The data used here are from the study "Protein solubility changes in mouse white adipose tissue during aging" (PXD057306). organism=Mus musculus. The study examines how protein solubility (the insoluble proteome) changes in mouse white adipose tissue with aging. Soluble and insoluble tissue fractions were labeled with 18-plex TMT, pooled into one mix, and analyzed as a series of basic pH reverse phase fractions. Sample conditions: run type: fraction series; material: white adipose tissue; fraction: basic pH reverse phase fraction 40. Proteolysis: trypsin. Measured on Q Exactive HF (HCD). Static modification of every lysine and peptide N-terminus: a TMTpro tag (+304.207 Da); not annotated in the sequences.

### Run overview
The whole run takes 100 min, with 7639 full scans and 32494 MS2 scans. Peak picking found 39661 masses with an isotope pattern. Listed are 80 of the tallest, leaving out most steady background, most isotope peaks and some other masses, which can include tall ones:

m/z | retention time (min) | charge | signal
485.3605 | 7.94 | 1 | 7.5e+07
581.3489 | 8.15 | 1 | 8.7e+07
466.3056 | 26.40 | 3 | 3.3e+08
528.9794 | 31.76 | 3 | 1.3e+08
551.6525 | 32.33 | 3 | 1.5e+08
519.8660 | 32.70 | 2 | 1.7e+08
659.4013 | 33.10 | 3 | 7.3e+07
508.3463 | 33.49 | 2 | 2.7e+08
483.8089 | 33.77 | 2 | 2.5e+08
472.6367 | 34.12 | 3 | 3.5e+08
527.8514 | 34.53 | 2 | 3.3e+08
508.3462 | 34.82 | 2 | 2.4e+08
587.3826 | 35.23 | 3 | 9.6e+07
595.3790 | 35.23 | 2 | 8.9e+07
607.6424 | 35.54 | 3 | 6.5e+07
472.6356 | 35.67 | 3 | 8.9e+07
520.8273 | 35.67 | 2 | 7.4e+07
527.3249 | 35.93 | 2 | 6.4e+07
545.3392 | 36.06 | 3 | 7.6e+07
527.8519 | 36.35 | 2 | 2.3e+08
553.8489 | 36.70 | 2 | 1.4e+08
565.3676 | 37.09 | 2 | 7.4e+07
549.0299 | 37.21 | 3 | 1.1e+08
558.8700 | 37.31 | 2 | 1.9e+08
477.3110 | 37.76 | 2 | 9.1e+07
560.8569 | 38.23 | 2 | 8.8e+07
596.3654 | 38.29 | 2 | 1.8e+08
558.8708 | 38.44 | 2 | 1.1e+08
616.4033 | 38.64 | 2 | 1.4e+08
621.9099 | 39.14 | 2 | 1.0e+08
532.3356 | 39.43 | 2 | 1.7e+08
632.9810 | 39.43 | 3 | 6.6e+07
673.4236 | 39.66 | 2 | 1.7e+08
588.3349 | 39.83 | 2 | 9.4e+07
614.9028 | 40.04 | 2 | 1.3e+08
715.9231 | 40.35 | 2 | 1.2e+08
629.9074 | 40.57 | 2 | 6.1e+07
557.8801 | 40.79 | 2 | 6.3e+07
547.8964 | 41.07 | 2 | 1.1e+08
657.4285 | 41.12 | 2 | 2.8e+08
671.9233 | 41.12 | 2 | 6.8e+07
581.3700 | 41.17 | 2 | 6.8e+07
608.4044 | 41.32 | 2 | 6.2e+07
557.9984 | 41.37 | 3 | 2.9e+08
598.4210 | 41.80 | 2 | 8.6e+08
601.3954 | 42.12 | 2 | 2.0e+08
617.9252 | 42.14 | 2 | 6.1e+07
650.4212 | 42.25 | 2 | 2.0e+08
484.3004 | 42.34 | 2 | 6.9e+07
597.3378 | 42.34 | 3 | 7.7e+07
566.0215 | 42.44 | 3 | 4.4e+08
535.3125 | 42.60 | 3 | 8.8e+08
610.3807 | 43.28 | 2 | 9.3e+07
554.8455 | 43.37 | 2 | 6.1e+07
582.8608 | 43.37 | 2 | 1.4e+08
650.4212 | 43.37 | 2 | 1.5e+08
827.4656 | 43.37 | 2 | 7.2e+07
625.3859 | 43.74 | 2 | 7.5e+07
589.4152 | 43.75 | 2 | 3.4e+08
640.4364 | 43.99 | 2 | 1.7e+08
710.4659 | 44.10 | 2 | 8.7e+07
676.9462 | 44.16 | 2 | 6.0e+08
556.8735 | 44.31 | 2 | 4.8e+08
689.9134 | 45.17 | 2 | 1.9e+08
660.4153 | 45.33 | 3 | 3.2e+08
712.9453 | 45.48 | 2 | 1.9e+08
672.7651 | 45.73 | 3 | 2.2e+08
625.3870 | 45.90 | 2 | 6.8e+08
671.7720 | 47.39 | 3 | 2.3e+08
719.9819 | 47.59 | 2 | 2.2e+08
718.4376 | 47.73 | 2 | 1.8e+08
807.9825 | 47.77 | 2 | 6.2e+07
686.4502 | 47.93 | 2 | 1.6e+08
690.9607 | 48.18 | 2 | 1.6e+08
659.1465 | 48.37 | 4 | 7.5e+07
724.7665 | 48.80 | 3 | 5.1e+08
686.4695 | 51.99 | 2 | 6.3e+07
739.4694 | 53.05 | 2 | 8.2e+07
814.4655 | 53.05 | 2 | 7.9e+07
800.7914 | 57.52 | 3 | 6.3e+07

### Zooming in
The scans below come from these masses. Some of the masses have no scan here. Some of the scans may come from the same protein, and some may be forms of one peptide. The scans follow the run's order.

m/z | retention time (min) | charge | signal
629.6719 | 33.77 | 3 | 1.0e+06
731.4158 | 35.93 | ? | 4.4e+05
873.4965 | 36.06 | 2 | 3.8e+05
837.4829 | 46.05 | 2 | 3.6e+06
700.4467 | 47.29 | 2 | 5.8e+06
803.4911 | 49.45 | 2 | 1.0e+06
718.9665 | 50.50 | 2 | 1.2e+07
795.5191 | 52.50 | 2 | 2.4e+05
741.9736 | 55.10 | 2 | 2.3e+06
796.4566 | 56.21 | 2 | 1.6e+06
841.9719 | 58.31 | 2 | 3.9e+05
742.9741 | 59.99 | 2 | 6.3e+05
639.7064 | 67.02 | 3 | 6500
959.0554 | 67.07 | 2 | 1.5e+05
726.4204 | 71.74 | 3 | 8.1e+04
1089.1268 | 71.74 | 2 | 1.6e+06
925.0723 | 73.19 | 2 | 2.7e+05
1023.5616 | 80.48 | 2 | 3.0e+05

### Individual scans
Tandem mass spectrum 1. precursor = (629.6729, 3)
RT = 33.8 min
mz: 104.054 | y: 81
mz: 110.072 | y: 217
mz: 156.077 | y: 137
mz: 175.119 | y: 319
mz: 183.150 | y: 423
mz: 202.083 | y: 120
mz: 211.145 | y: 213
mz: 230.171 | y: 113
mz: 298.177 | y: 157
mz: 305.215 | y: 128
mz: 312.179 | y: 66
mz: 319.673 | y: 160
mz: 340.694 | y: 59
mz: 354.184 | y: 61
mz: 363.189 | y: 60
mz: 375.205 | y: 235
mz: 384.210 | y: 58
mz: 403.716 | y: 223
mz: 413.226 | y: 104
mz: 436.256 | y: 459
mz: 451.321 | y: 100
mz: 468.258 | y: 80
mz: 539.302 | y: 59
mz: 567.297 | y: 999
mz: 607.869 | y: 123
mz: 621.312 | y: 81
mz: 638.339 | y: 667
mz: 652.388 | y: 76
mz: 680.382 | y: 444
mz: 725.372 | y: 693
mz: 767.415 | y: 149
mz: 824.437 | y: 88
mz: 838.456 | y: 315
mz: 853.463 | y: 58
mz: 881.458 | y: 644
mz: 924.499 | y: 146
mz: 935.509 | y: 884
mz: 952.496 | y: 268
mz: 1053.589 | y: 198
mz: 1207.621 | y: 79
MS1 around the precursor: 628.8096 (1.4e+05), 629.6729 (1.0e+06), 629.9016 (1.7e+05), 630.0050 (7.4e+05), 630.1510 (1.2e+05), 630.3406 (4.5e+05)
Fragment assignments: 175.119 [y1 +R]; 312.179 [y2 +H]; 413.226 [y3 +T]; 638.339 [y5 +PQ]; 319.673 [y5^2+]; 725.372 [y6 +S]; 363.189 [y6^2+]; 838.456 [y7 +L]; 935.509 [y8 +P]; 468.258 [y8^2+]; 1207.621 [y12]; 436.256 [b1 +M]; 567.297 [b2 +M]; 680.382 [b3 +L]; 767.415 [b4 +S]; 824.437 [b5 +G]; 881.458 [b6 +G]; 952.496 [b7 +A]; 621.312 [y5-NH3]; 354.184 [y6-H2O^2+]; 539.302 [a2]; 652.388 [a3]; 853.463 [a6]; 924.499 [a7]; 183.150 [PL-CO internal]; 202.083 [SGG internal]; 211.145 [PL internal]; 298.177 [PLS internal]; 104.054 [imm(M)]; 110.072 [imm(H)]; 305.215 [cleaved tag]
Putative peptide: MMLSGGAPLSPQTHR
Confidence in the match: high, 99%

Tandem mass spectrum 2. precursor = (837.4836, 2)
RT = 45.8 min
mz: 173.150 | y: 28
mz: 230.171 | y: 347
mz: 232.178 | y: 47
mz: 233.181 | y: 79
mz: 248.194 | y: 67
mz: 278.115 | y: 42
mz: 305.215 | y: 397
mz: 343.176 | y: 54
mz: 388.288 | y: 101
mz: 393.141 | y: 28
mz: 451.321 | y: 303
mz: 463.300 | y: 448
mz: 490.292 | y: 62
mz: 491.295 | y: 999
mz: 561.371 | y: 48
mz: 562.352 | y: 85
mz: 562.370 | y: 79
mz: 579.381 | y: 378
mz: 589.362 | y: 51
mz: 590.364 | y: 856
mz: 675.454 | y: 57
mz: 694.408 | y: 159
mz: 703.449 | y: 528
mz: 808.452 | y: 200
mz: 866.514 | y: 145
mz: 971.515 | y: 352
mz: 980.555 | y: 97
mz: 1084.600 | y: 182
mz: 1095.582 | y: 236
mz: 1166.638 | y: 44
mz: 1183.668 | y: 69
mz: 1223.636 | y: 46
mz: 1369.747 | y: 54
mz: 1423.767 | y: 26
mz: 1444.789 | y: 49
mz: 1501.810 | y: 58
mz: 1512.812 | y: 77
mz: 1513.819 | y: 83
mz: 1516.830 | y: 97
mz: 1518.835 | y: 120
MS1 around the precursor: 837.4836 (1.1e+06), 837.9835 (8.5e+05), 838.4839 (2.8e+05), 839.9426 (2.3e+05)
Fragment assignments: 451.321 [y1 +K]; 579.381 [y2 +Q]; 694.408 [y3 +D]; 808.452 [y4 +N]; 971.515 [y5 +Y]; 1084.600 [y6 +I]; 1183.668 [y7 +V]; 491.295 [b1 +W]; 590.364 [b2 +V]; 703.449 [b3 +I]; 866.514 [b4 +Y]; 980.555 [b5 +N]; 1095.582 [b6 +D]; 1223.636 [b7 +Q]; 561.371 [y2-H2O]; 562.352 [y2-NH3]; 1166.638 [y7-NH3]; 463.300 [a1]; 562.370 [a2]; 675.454 [a3]; 278.115 [YN internal]; 393.141 [YND internal]; 305.215 [cleaved tag]
Putative peptide: WVIYNDQK
Confidence in the match: high, 99%

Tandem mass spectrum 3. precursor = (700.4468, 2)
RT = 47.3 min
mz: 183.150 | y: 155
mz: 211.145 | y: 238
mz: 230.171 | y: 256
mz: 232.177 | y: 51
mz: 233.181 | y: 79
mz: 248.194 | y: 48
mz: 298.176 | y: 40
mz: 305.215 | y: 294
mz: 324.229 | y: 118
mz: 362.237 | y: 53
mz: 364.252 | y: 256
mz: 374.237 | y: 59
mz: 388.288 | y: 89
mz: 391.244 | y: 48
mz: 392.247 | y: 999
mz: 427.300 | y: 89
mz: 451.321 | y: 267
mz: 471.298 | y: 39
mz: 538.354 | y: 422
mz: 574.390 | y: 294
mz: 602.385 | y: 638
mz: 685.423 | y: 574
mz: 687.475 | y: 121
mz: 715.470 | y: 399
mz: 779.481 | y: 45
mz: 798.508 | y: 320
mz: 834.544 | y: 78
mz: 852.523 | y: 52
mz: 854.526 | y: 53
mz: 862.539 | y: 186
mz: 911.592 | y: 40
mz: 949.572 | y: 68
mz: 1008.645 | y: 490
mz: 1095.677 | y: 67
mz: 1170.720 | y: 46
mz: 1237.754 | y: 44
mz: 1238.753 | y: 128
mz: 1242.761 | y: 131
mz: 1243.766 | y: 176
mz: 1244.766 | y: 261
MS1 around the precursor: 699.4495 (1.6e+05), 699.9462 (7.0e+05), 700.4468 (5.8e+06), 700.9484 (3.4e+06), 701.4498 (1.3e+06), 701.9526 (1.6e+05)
Fragment assignments: 451.321 [y1 +K]; 538.354 [y2 +S]; 685.423 [y3 +F]; 798.508 [y4 +I]; 911.592 [y5 +I]; 1008.645 [y6 +P]; 392.247 [b1 +S]; 602.385 [b3 +PI]; 715.470 [b4 +I]; 862.539 [b5 +F]; 949.572 [b6 +S]; 391.244 [y4-NH3^2+]; 364.252 [a1]; 574.390 [a3]; 687.475 [a4]; 834.544 [a5]; 183.150 [PI-CO internal]; 211.145 [PI internal]; 324.229 [PII internal]; 471.298 [PIIF internal]; 305.215 [cleaved tag]
Putative peptide: SPIIFSK
Confidence in the match: high, 99%

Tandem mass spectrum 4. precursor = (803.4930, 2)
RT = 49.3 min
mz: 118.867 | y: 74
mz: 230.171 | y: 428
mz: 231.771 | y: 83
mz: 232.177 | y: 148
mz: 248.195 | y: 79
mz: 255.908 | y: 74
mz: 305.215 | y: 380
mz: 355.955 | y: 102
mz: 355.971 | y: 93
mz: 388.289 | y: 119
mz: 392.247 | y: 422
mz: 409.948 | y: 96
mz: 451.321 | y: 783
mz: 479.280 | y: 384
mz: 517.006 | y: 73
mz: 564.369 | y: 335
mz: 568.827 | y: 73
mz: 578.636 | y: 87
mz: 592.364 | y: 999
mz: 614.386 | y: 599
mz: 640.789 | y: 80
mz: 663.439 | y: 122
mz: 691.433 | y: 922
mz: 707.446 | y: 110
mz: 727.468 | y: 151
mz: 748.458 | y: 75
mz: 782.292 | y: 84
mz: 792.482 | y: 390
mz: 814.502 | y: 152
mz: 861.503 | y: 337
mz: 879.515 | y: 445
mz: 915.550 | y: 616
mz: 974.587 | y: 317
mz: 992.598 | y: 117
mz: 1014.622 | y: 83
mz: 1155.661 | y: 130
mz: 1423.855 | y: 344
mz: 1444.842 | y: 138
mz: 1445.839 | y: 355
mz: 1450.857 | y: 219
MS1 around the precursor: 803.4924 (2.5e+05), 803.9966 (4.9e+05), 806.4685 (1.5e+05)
Fragment assignments: 451.321 [y1 +K]; 614.386 [y2 +Y]; 727.468 [y3 +L]; 814.502 [y4 +S]; 915.550 [y5 +T]; 1014.622 [y6 +V]; 392.247 [b1 +S]; 479.280 [b2 +S]; 592.364 [b3 +L]; 691.433 [b4 +V]; 792.482 [b5 +T]; 879.515 [b6 +S]; 992.598 [b7 +L]; 1155.661 [b8 +Y]; 861.503 [b6-H2O]; 974.587 [b7-H2O]; 564.369 [a3]; 663.439 [a4]; 305.215 [cleaved tag]
Putative peptide: SSLVTSLYK
Confidence in the match: high, 99%

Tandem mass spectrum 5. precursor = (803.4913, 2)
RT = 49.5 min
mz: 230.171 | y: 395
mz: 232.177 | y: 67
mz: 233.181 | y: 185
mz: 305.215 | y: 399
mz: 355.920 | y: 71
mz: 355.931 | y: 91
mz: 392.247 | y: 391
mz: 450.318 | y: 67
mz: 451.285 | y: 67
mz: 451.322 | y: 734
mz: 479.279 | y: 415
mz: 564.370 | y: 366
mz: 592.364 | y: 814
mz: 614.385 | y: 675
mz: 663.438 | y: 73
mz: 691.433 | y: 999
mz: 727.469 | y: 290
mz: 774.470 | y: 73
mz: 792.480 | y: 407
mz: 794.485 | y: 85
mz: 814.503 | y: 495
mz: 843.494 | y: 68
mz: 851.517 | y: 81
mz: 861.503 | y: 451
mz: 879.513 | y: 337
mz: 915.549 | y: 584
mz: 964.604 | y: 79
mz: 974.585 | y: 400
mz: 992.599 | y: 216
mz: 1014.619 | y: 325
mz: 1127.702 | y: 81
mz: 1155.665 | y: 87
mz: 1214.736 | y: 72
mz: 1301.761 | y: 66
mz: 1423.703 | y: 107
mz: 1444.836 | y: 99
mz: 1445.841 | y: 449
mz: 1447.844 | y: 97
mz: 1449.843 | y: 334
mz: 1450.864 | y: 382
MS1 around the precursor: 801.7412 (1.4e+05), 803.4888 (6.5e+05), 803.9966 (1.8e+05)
Same precursor as scan 4 and at about the same time. Recurring here: scan 4's b7, b8, y1, y2, y3, y4, y5 and y6.
Fragment assignments: 451.322 [y1 +K]; 614.385 [y2 +Y]; 727.469 [y3 +L]; 814.503 [y4 +S]; 915.549 [y5 +T]; 1014.619 [y6 +V]; 1127.702 [y7 +L]; 1214.736 [y8 +S]; 392.247 [b1 +S]; 479.279 [b2 +S]; 592.364 [b3 +L]; 691.433 [b4 +V]; 792.480 [b5 +T]; 879.513 [b6 +S]; 992.599 [b7 +L]; 1155.665 [b8 +Y]; 774.470 [b5-H2O]; 861.503 [b6-H2O]; 974.585 [b7-H2O]; 451.285 [a2]; 564.370 [a3]; 663.438 [a4]; 851.517 [a6]; 964.604 [a7]; 794.485 [precursor-H2O^2+]; 305.215 [cleaved tag]
Putative peptide: SSLVTSLYK
Confidence in the match: high, 99%

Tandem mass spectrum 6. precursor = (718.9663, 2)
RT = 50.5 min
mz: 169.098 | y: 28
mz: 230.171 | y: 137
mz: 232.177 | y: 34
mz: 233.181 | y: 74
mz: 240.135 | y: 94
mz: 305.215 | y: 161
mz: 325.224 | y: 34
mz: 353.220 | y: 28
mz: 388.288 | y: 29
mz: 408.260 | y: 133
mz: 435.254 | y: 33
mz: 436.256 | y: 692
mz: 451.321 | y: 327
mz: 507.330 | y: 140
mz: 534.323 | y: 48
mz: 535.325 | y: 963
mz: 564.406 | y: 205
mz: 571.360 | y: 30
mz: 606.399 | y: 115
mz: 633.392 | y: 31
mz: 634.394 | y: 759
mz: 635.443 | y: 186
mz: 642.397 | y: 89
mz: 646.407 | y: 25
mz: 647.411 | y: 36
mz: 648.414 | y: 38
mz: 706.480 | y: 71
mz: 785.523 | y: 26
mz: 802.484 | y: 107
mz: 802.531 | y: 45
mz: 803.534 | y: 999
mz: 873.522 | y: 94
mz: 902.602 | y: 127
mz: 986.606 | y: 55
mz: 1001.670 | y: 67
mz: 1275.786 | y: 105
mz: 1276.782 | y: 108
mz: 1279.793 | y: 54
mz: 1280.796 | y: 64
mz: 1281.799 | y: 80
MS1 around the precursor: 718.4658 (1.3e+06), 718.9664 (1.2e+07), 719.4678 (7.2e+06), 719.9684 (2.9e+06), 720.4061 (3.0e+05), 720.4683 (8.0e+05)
Fragment assignments: 451.321 [y1 +K]; 564.406 [y2 +L]; 635.443 [y3 +A]; 706.480 [y4 +A]; 803.534 [y5 +P]; 902.602 [y6 +V]; 1001.670 [y7 +V]; 436.256 [b1 +M]; 535.325 [b2 +V]; 634.394 [b3 +V]; 802.484 [b5 +PA]; 873.522 [b6 +A]; 986.606 [b7 +L]; 408.260 [a1]; 507.330 [a2]; 606.399 [a3]; 169.098 [PA internal]; 240.135 [PAA internal]; 353.220 [PAAL internal]; 305.215 [cleaved tag]
Putative peptide: MVVPAALK
Confidence in the match: high, 99%

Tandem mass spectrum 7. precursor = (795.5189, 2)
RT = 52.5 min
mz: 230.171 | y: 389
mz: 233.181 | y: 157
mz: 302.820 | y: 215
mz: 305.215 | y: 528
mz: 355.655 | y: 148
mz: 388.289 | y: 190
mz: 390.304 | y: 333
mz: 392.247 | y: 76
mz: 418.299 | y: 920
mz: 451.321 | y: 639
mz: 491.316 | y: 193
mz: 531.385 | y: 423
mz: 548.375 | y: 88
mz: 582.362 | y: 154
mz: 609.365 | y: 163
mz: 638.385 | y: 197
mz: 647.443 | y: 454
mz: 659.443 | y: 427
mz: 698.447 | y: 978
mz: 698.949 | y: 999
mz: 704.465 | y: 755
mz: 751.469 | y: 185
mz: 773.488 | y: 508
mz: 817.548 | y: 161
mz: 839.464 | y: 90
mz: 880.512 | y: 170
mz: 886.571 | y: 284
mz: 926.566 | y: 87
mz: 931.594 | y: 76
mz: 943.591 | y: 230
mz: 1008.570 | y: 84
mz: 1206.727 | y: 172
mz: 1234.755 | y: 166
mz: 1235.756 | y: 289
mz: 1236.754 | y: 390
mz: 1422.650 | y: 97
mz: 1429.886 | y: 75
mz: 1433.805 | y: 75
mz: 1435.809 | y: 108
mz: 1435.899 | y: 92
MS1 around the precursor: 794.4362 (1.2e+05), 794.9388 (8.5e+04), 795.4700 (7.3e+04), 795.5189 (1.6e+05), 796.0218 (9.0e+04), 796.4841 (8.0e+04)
Fragment assignments: 451.321 [y1 +K]; 647.443 [y3 +PV]; 704.465 [y4 +G]; 817.548 [y5 +L]; 931.594 [y6 +N]; 418.299 [b1 +L]; 531.385 [b2 +I]; 659.443 [b3 +Q]; 773.488 [b4 +N]; 886.571 [b5 +L]; 943.591 [b6 +G]; 926.566 [b6-NH3]; 390.304 [a1]; 305.215 [cleaved tag]
Putative peptide: LIQNLGPVK
Confidence in the match: high, 99%

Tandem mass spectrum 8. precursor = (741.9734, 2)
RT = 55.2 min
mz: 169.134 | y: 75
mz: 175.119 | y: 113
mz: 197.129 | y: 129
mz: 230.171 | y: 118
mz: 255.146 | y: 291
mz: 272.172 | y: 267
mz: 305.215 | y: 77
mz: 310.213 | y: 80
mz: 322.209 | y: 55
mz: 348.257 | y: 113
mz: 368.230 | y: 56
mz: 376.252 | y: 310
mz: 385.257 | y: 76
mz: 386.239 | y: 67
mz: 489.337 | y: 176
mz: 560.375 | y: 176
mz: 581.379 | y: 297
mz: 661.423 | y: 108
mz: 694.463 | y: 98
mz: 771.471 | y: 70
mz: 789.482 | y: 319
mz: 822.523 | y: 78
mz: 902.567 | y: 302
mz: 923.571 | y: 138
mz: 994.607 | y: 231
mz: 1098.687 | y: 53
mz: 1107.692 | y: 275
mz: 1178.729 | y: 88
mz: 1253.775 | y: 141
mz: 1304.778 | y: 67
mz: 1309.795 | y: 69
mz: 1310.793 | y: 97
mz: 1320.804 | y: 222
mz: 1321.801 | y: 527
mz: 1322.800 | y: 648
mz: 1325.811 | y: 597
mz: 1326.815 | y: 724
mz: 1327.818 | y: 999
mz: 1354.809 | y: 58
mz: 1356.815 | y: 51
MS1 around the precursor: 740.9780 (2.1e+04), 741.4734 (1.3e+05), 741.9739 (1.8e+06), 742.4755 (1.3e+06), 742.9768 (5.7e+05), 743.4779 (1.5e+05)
Fragment assignments: 175.119 [y1 +R]; 272.172 [y2 +P]; 385.257 [y3 +I]; 581.379 [y5 +PV]; 694.463 [y6 +L]; 822.523 [y7 +Q]; 923.571 [y8 +T]; 994.607 [y9 +A]; 1107.692 [y10 +L]; 376.252 [b1 +A]; 489.337 [b2 +L]; 560.375 [b3 +A]; 661.423 [b4 +T]; 789.482 [b5 +Q]; 902.567 [b6 +L]; 1098.687 [b8 +PV]; 255.146 [y2-NH3]; 368.230 [y3-NH3]; 771.471 [b5-H2O]; 348.257 [a1]; 169.134 [PV-CO internal]; 197.129 [PV internal]; 310.213 [LPV internal]; 305.215 [cleaved tag]
Putative peptide: ALATQLPVIPR
Confidence in the match: high, 99%

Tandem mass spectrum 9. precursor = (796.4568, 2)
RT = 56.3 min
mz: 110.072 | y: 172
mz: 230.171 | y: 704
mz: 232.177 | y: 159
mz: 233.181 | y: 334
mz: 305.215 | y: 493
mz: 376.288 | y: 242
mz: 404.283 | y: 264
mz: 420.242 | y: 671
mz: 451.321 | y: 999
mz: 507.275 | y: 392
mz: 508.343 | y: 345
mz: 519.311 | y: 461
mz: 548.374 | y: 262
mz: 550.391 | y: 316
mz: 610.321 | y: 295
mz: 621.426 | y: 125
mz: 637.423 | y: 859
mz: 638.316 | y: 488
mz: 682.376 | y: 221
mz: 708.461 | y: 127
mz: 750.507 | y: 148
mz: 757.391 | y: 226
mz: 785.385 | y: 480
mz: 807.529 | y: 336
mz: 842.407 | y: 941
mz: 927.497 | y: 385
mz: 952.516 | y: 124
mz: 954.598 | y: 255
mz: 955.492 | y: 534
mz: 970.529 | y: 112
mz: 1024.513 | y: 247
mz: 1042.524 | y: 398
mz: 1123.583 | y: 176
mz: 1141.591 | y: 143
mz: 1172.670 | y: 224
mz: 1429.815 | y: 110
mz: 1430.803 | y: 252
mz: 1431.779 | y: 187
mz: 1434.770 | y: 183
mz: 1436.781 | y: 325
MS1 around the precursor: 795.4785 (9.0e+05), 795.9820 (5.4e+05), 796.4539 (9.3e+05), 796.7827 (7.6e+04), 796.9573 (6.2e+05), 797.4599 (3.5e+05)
Fragment assignments: 451.321 [y1 +K]; 550.391 [y2 +V]; 637.423 [y3 +S]; 750.507 [y4 +I]; 807.529 [y5 +G]; 954.598 [y6 +F]; 1172.670 [y8 +SM]; 420.242 [b1 +D]; 507.275 [b2 +S]; 638.316 [b3 +M]; 785.385 [b4 +F]; 842.407 [b5 +G]; 955.492 [b6 +I]; 1042.524 [b7 +S]; 1141.591 [b8 +V]; 1024.513 [b7-H2O]; 1123.583 [b8-H2O]; 610.321 [a3]; 757.391 [a4]; 927.497 [a6]; 305.215 [cleaved tag]
Putative peptide: DSMFGISVK
Confidence in the match: high, 99%

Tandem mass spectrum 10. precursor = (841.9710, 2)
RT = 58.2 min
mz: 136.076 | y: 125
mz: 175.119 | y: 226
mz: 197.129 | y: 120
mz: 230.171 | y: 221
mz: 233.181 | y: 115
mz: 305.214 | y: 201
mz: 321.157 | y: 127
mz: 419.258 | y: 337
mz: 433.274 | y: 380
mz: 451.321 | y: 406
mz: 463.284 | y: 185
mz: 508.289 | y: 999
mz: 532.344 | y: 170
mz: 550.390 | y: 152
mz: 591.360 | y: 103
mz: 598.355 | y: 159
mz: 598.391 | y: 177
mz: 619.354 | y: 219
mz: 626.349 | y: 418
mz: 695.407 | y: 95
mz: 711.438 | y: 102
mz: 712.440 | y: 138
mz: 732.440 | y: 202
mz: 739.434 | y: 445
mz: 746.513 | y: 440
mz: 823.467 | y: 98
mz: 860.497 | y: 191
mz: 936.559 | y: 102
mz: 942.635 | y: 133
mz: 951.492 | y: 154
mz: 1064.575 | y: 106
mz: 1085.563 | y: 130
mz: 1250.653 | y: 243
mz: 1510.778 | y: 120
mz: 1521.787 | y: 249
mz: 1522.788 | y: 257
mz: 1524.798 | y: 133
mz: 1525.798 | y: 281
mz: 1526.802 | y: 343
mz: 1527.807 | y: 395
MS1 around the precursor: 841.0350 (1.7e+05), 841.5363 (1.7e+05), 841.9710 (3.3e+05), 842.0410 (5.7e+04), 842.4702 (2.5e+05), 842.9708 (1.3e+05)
Fragment assignments: 175.119 [y1 +R]; 508.289 [y4 +AVY]; 951.492 [y8]; 1064.575 [y9 +I]; 1250.653 [y10 +W]; 433.274 [b1 +Q]; 619.354 [b2 +W]; 732.440 [b3 +I]; 860.497 [b4 +Q]; 321.157 [y2-NH3]; 591.360 [a2]; 136.076 [imm(Y)]; 305.214 [cleaved tag]
Putative peptide: QWIQISDAVYR
Confidence in the match: high, 99%
Another precursor seems to contribute: GTYIPVPVVK, 2+, precursor 841.04. Ions: 451.321 [y1]; 463.284 [b2]; 550.390 [y2]; 626.349 [b3]; 739.434 [b4]; 746.513 [y4]; 942.635 [y6]

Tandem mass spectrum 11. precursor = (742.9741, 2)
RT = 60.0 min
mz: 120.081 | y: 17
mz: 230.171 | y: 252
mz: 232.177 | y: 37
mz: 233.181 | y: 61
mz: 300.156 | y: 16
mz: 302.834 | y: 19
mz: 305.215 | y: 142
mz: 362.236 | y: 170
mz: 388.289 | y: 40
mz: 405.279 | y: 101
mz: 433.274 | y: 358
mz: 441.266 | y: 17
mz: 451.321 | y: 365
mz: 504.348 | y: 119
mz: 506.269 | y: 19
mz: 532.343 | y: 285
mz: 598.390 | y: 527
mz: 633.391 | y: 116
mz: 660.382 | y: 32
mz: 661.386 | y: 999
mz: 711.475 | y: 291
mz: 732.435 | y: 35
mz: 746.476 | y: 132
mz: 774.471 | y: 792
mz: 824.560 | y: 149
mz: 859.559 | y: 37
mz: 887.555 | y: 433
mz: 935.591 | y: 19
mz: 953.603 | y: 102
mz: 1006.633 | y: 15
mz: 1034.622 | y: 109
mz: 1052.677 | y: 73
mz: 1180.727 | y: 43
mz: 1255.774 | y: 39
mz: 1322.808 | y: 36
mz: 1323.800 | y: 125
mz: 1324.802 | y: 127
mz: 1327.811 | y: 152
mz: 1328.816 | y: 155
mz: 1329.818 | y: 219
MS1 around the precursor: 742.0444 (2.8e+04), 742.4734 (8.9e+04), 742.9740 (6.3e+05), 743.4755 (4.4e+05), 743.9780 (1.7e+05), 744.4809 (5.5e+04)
Fragment assignments: 451.321 [y1 +K]; 598.390 [y2 +F]; 711.475 [y3 +I]; 824.560 [y4 +I]; 953.603 [y5 +E]; 1052.677 [y6 +V]; 362.236 [b1 +G]; 433.274 [b2 +A]; 532.343 [b3 +V]; 661.386 [b4 +E]; 774.471 [b5 +I]; 887.555 [b6 +I]; 1034.622 [b7 +F]; 935.591 [y5-H2O]; 405.279 [a2]; 504.348 [a3]; 633.391 [a4]; 746.476 [a5]; 859.559 [a6]; 1006.633 [a7]; 300.156 [AVE internal]; 120.081 [imm(F)]; 305.215 [cleaved tag]
Putative peptide: GAVEIIFK
Confidence in the match: high, 99%

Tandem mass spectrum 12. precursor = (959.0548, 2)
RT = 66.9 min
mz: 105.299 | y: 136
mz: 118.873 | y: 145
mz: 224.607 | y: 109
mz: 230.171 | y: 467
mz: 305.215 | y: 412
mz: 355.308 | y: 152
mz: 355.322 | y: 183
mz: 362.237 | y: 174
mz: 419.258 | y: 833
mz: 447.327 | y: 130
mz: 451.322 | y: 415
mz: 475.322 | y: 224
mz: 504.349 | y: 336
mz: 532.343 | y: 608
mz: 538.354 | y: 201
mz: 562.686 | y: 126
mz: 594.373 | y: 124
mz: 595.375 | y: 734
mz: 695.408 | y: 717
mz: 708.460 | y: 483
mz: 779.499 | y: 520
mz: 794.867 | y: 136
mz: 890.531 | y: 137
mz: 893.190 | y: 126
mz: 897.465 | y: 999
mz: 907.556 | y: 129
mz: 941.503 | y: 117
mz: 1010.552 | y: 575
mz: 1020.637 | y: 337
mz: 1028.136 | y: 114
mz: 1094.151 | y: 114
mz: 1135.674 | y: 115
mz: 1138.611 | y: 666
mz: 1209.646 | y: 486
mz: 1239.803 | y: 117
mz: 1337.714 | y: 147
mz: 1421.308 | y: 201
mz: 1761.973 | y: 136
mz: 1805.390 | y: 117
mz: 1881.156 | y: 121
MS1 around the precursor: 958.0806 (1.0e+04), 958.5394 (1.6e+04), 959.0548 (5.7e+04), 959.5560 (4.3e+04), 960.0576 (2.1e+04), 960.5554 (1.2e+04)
Fragment assignments: 451.322 [y1 +K]; 538.354 [y2 +S]; 595.375 [y3 +G]; 708.460 [y4 +L]; 779.499 [y5 +A]; 907.556 [y6 +Q]; 1020.637 [y7 +L]; 1135.674 [y8 +D]; 419.258 [b1 +N]; 532.343 [b2 +L]; 695.408 [b3 +Y]; 897.465 [b5 +SD]; 1010.552 [b6 +L]; 1138.611 [b7 +Q]; 1209.646 [b8 +A]; 890.531 [y6-NH3]; 504.349 [a2]; 305.215 [cleaved tag]
Putative peptide: NLYSDLQALGSK
Confidence in the match: high, 99%

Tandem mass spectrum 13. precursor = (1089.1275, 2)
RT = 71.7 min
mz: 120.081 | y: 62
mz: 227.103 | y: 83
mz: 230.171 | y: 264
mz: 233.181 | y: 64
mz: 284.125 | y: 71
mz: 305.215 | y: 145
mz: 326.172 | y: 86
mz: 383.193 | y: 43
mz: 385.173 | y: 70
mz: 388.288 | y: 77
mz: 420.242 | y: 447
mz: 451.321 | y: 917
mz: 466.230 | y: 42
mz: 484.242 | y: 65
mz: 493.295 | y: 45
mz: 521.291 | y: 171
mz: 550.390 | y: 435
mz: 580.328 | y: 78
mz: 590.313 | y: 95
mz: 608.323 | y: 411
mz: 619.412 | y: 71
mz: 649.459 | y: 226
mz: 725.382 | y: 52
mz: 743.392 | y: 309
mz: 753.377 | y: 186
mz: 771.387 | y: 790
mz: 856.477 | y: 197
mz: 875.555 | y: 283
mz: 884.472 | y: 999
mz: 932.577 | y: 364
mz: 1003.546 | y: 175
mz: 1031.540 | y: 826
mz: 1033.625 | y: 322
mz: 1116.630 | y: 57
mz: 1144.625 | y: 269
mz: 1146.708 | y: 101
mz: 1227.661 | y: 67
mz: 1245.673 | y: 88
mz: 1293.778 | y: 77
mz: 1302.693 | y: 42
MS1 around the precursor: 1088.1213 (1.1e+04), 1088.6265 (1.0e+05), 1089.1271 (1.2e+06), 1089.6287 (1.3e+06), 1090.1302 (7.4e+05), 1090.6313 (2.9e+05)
Fragment assignments: 451.321 [y1 +K]; 550.390 [y2 +V]; 649.459 [y3 +V]; 875.555 [y5 +PE]; 932.577 [y6 +G]; 1033.625 [y7 +T]; 1146.708 [y8 +I]; 1293.778 [y9 +F]; 420.242 [b1 +D]; 521.291 [b2 +T]; 608.323 [b3 +S]; 771.387 [b4 +Y]; 884.472 [b5 +L]; 1031.540 [b6 +F]; 1144.625 [b7 +I]; 1245.673 [b8 +T]; 1302.693 [b9 +G]; 590.313 [b3-H2O]; 753.377 [b4-H2O]; 1227.661 [b8-H2O]; 493.295 [a2]; 580.328 [a3]; 743.392 [a4]; 856.477 [a5]; 1003.546 [a6]; 1116.630 [a7]; 227.103 [PE internal]; 284.125 [GPE internal]; 326.172 [PEV internal]; 383.193 [GPEV internal]; 385.173 [TGPE internal]; 120.081 [imm(F)]; 305.215 [cleaved tag]
Putative peptide: DTSYLFITGPEVVK
Confidence in the match: high, 99%

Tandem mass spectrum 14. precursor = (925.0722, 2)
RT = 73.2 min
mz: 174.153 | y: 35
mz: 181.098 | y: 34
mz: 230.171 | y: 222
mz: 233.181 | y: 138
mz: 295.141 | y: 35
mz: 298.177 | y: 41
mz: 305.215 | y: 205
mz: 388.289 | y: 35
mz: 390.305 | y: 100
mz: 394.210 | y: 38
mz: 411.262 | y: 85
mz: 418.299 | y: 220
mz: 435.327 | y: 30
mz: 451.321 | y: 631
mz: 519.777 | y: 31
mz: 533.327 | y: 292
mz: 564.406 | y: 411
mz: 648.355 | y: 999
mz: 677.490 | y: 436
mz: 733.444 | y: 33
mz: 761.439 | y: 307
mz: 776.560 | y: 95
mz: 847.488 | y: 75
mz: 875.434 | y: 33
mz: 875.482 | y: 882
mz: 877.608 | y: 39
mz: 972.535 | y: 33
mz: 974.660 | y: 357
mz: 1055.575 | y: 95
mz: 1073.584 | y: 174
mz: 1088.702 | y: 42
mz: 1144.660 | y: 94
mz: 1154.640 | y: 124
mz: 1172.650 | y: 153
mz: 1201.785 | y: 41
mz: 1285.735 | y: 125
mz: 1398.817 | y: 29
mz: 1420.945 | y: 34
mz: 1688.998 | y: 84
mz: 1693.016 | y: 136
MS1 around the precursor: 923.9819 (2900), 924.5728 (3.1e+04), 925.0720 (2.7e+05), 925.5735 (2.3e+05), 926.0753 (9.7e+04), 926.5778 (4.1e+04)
Fragment assignments: 451.321 [y1 +K]; 564.406 [y2 +I]; 677.490 [y3 +L]; 776.560 [y4 +V]; 877.608 [y5 +T]; 974.660 [y6 +P]; 1088.702 [y7 +N]; 1201.785 [y8 +I]; 418.299 [b1 +L]; 533.327 [b2 +D]; 648.355 [b3 +D]; 761.439 [b4 +I]; 875.482 [b5 +N]; 972.535 [b6 +P]; 1073.584 [b7 +T]; 1172.650 [b8 +V]; 1285.735 [b9 +L]; 1398.817 [b10 +I]; 1055.575 [b7-H2O]; 1154.640 [b8-H2O]; 390.305 [a1]; 733.444 [a4]; 847.488 [a5]; 1144.660 [a8]; 298.177 [PTV internal]; 411.262 [PTVL internal]; 305.215 [cleaved tag]
Putative peptide: LDDINPTVLIK
Confidence in the match: high, 99%

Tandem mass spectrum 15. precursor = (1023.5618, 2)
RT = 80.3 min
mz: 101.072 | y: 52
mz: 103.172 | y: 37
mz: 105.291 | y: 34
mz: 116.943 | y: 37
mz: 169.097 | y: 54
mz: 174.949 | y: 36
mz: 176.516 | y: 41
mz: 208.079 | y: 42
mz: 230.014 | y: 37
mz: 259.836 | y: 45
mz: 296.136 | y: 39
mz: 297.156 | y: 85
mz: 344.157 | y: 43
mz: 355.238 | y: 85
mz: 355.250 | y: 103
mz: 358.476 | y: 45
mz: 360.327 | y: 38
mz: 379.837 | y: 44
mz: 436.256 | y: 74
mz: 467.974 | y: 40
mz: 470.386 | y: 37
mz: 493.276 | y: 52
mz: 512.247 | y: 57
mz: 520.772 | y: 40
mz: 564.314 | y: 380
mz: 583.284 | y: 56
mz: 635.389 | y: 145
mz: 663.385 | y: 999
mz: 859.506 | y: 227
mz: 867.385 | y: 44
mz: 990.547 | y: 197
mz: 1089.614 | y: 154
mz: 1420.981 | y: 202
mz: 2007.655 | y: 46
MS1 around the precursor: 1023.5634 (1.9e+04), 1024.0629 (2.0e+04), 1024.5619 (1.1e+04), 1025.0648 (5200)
Fragment assignments: 436.256 [b1 +M]; 493.276 [b2 +G]; 564.314 [b3 +A]; 663.385 [b4 +V]; 859.506 [b6 +PV]; 990.547 [b7 +M]; 1089.614 [b8 +V]; 635.389 [a4]; 169.097 [PA internal]; 297.156 [PAQ internal]; 344.157 [QSQ internal]; 512.247 [PAQSQ internal]; 583.284 [PAQSQA internal]; 101.072 [imm(Q)]
Putative peptide: MGAVPVMVPAQSQAGSLV
Confidence in the match: fairly high, 90%

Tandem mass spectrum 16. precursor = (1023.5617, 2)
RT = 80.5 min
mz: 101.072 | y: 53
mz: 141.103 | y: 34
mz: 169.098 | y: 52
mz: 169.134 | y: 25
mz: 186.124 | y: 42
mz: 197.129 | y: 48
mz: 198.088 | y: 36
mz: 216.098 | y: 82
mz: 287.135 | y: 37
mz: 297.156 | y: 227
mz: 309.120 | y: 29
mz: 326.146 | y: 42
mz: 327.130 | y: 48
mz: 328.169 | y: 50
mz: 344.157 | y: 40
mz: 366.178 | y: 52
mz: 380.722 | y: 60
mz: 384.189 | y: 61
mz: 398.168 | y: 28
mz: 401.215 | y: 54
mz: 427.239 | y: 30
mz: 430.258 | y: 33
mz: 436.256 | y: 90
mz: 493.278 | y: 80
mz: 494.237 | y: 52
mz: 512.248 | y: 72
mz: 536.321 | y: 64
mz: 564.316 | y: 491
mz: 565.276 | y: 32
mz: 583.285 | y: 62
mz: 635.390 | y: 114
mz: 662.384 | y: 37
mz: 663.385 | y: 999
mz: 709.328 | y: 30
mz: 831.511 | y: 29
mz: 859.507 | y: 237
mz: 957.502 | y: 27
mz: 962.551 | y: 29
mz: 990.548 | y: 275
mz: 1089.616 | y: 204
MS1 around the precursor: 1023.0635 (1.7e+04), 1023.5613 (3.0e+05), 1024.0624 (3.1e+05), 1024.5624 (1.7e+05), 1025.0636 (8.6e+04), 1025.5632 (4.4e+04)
The same precursor as scan 15 and at about the same time. The peaks in common include scan 15's b1, b2, b3, b4, b6, b7 and b8.
Fragment assignments: 957.502 [y10]; 436.256 [b1 +M]; 493.278 [b2 +G]; 564.316 [b3 +A]; 663.385 [b4 +V]; 859.507 [b6 +PV]; 990.548 [b7 +M]; 1089.616 [b8 +V]; 536.321 [a3]; 635.390 [a4]; 831.511 [a6]; 962.551 [a7]; 141.103 [PA-CO internal]; 169.098 [PA internal]; 169.134 [VP-CO internal]; 197.129 [VP internal]; 198.088 [QS-H2O internal]; 216.098 [QS internal]; 287.135 [AQS internal]; 297.156 [PAQ internal]; 326.146 [QSQ-H2O internal]; 328.169 [PVM internal]; 344.157 [QSQ internal]; 384.189 [PAQS internal]; 427.239 [VPVM internal]; 512.248 [PAQSQ internal]; 583.285 [PAQSQA internal]; 101.072 [imm(Q)]
Putative peptide: MGAVPVMVPAQSQAGSLV
Confidence in the match: fairly high, 90%

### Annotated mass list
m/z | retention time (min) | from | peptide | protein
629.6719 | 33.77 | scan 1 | MMLSGGAPLSPQTHR | Acsl4
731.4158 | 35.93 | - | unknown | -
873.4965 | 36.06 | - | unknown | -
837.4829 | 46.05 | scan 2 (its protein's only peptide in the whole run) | WVIYNDQK | Usp5 (rests on one peptide)
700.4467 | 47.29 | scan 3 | SPIIFSK | Fahd2a
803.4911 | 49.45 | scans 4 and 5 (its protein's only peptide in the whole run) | SSLVTSLYK | Hycc1 (rests on one peptide)
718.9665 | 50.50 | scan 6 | MVVPAALK | Rpl13a
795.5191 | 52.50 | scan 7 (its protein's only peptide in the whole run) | LIQNLGPVK | Inpp1 (rests on one peptide)
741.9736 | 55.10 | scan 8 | ALATQLPVIPR | Fahd2a
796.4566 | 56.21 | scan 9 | DSMFGISVK | Itga6
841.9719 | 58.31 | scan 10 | QWIQISDAVYR | Niban2
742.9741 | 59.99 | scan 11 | GAVEIIFK | Pccb
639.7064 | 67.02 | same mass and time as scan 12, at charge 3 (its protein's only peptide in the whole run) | NLYSDLQALGSK | Retsat (rests on one peptide)
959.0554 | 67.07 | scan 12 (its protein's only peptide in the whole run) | NLYSDLQALGSK | Retsat (rests on one peptide)
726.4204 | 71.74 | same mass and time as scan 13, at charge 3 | DTSYLFITGPEVVK | Pccb
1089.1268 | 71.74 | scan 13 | DTSYLFITGPEVVK | Pccb
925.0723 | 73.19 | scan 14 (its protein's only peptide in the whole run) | LDDINPTVLIK | Ptgs2 (rests on one peptide)
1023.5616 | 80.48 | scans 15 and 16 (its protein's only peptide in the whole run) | MGAVPVMVPAQSQAGSLV | Esam (rests on one peptide)

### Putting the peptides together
- Scans 3 and 8: 2 peptides of Oxaloacetate tautomerase Fahd2a, mitochondrial (Fahd2a, Q3TC72). These scans cover residues 83-93 and 129-135 of its 313 residues.
- Scans 11 and 13: 2 peptides of Propionyl-CoA carboxylase beta chain, mitochondrial (Pccb, Q99MN9). These scans cover residues 221-234 and 469-476 of its 541 residues.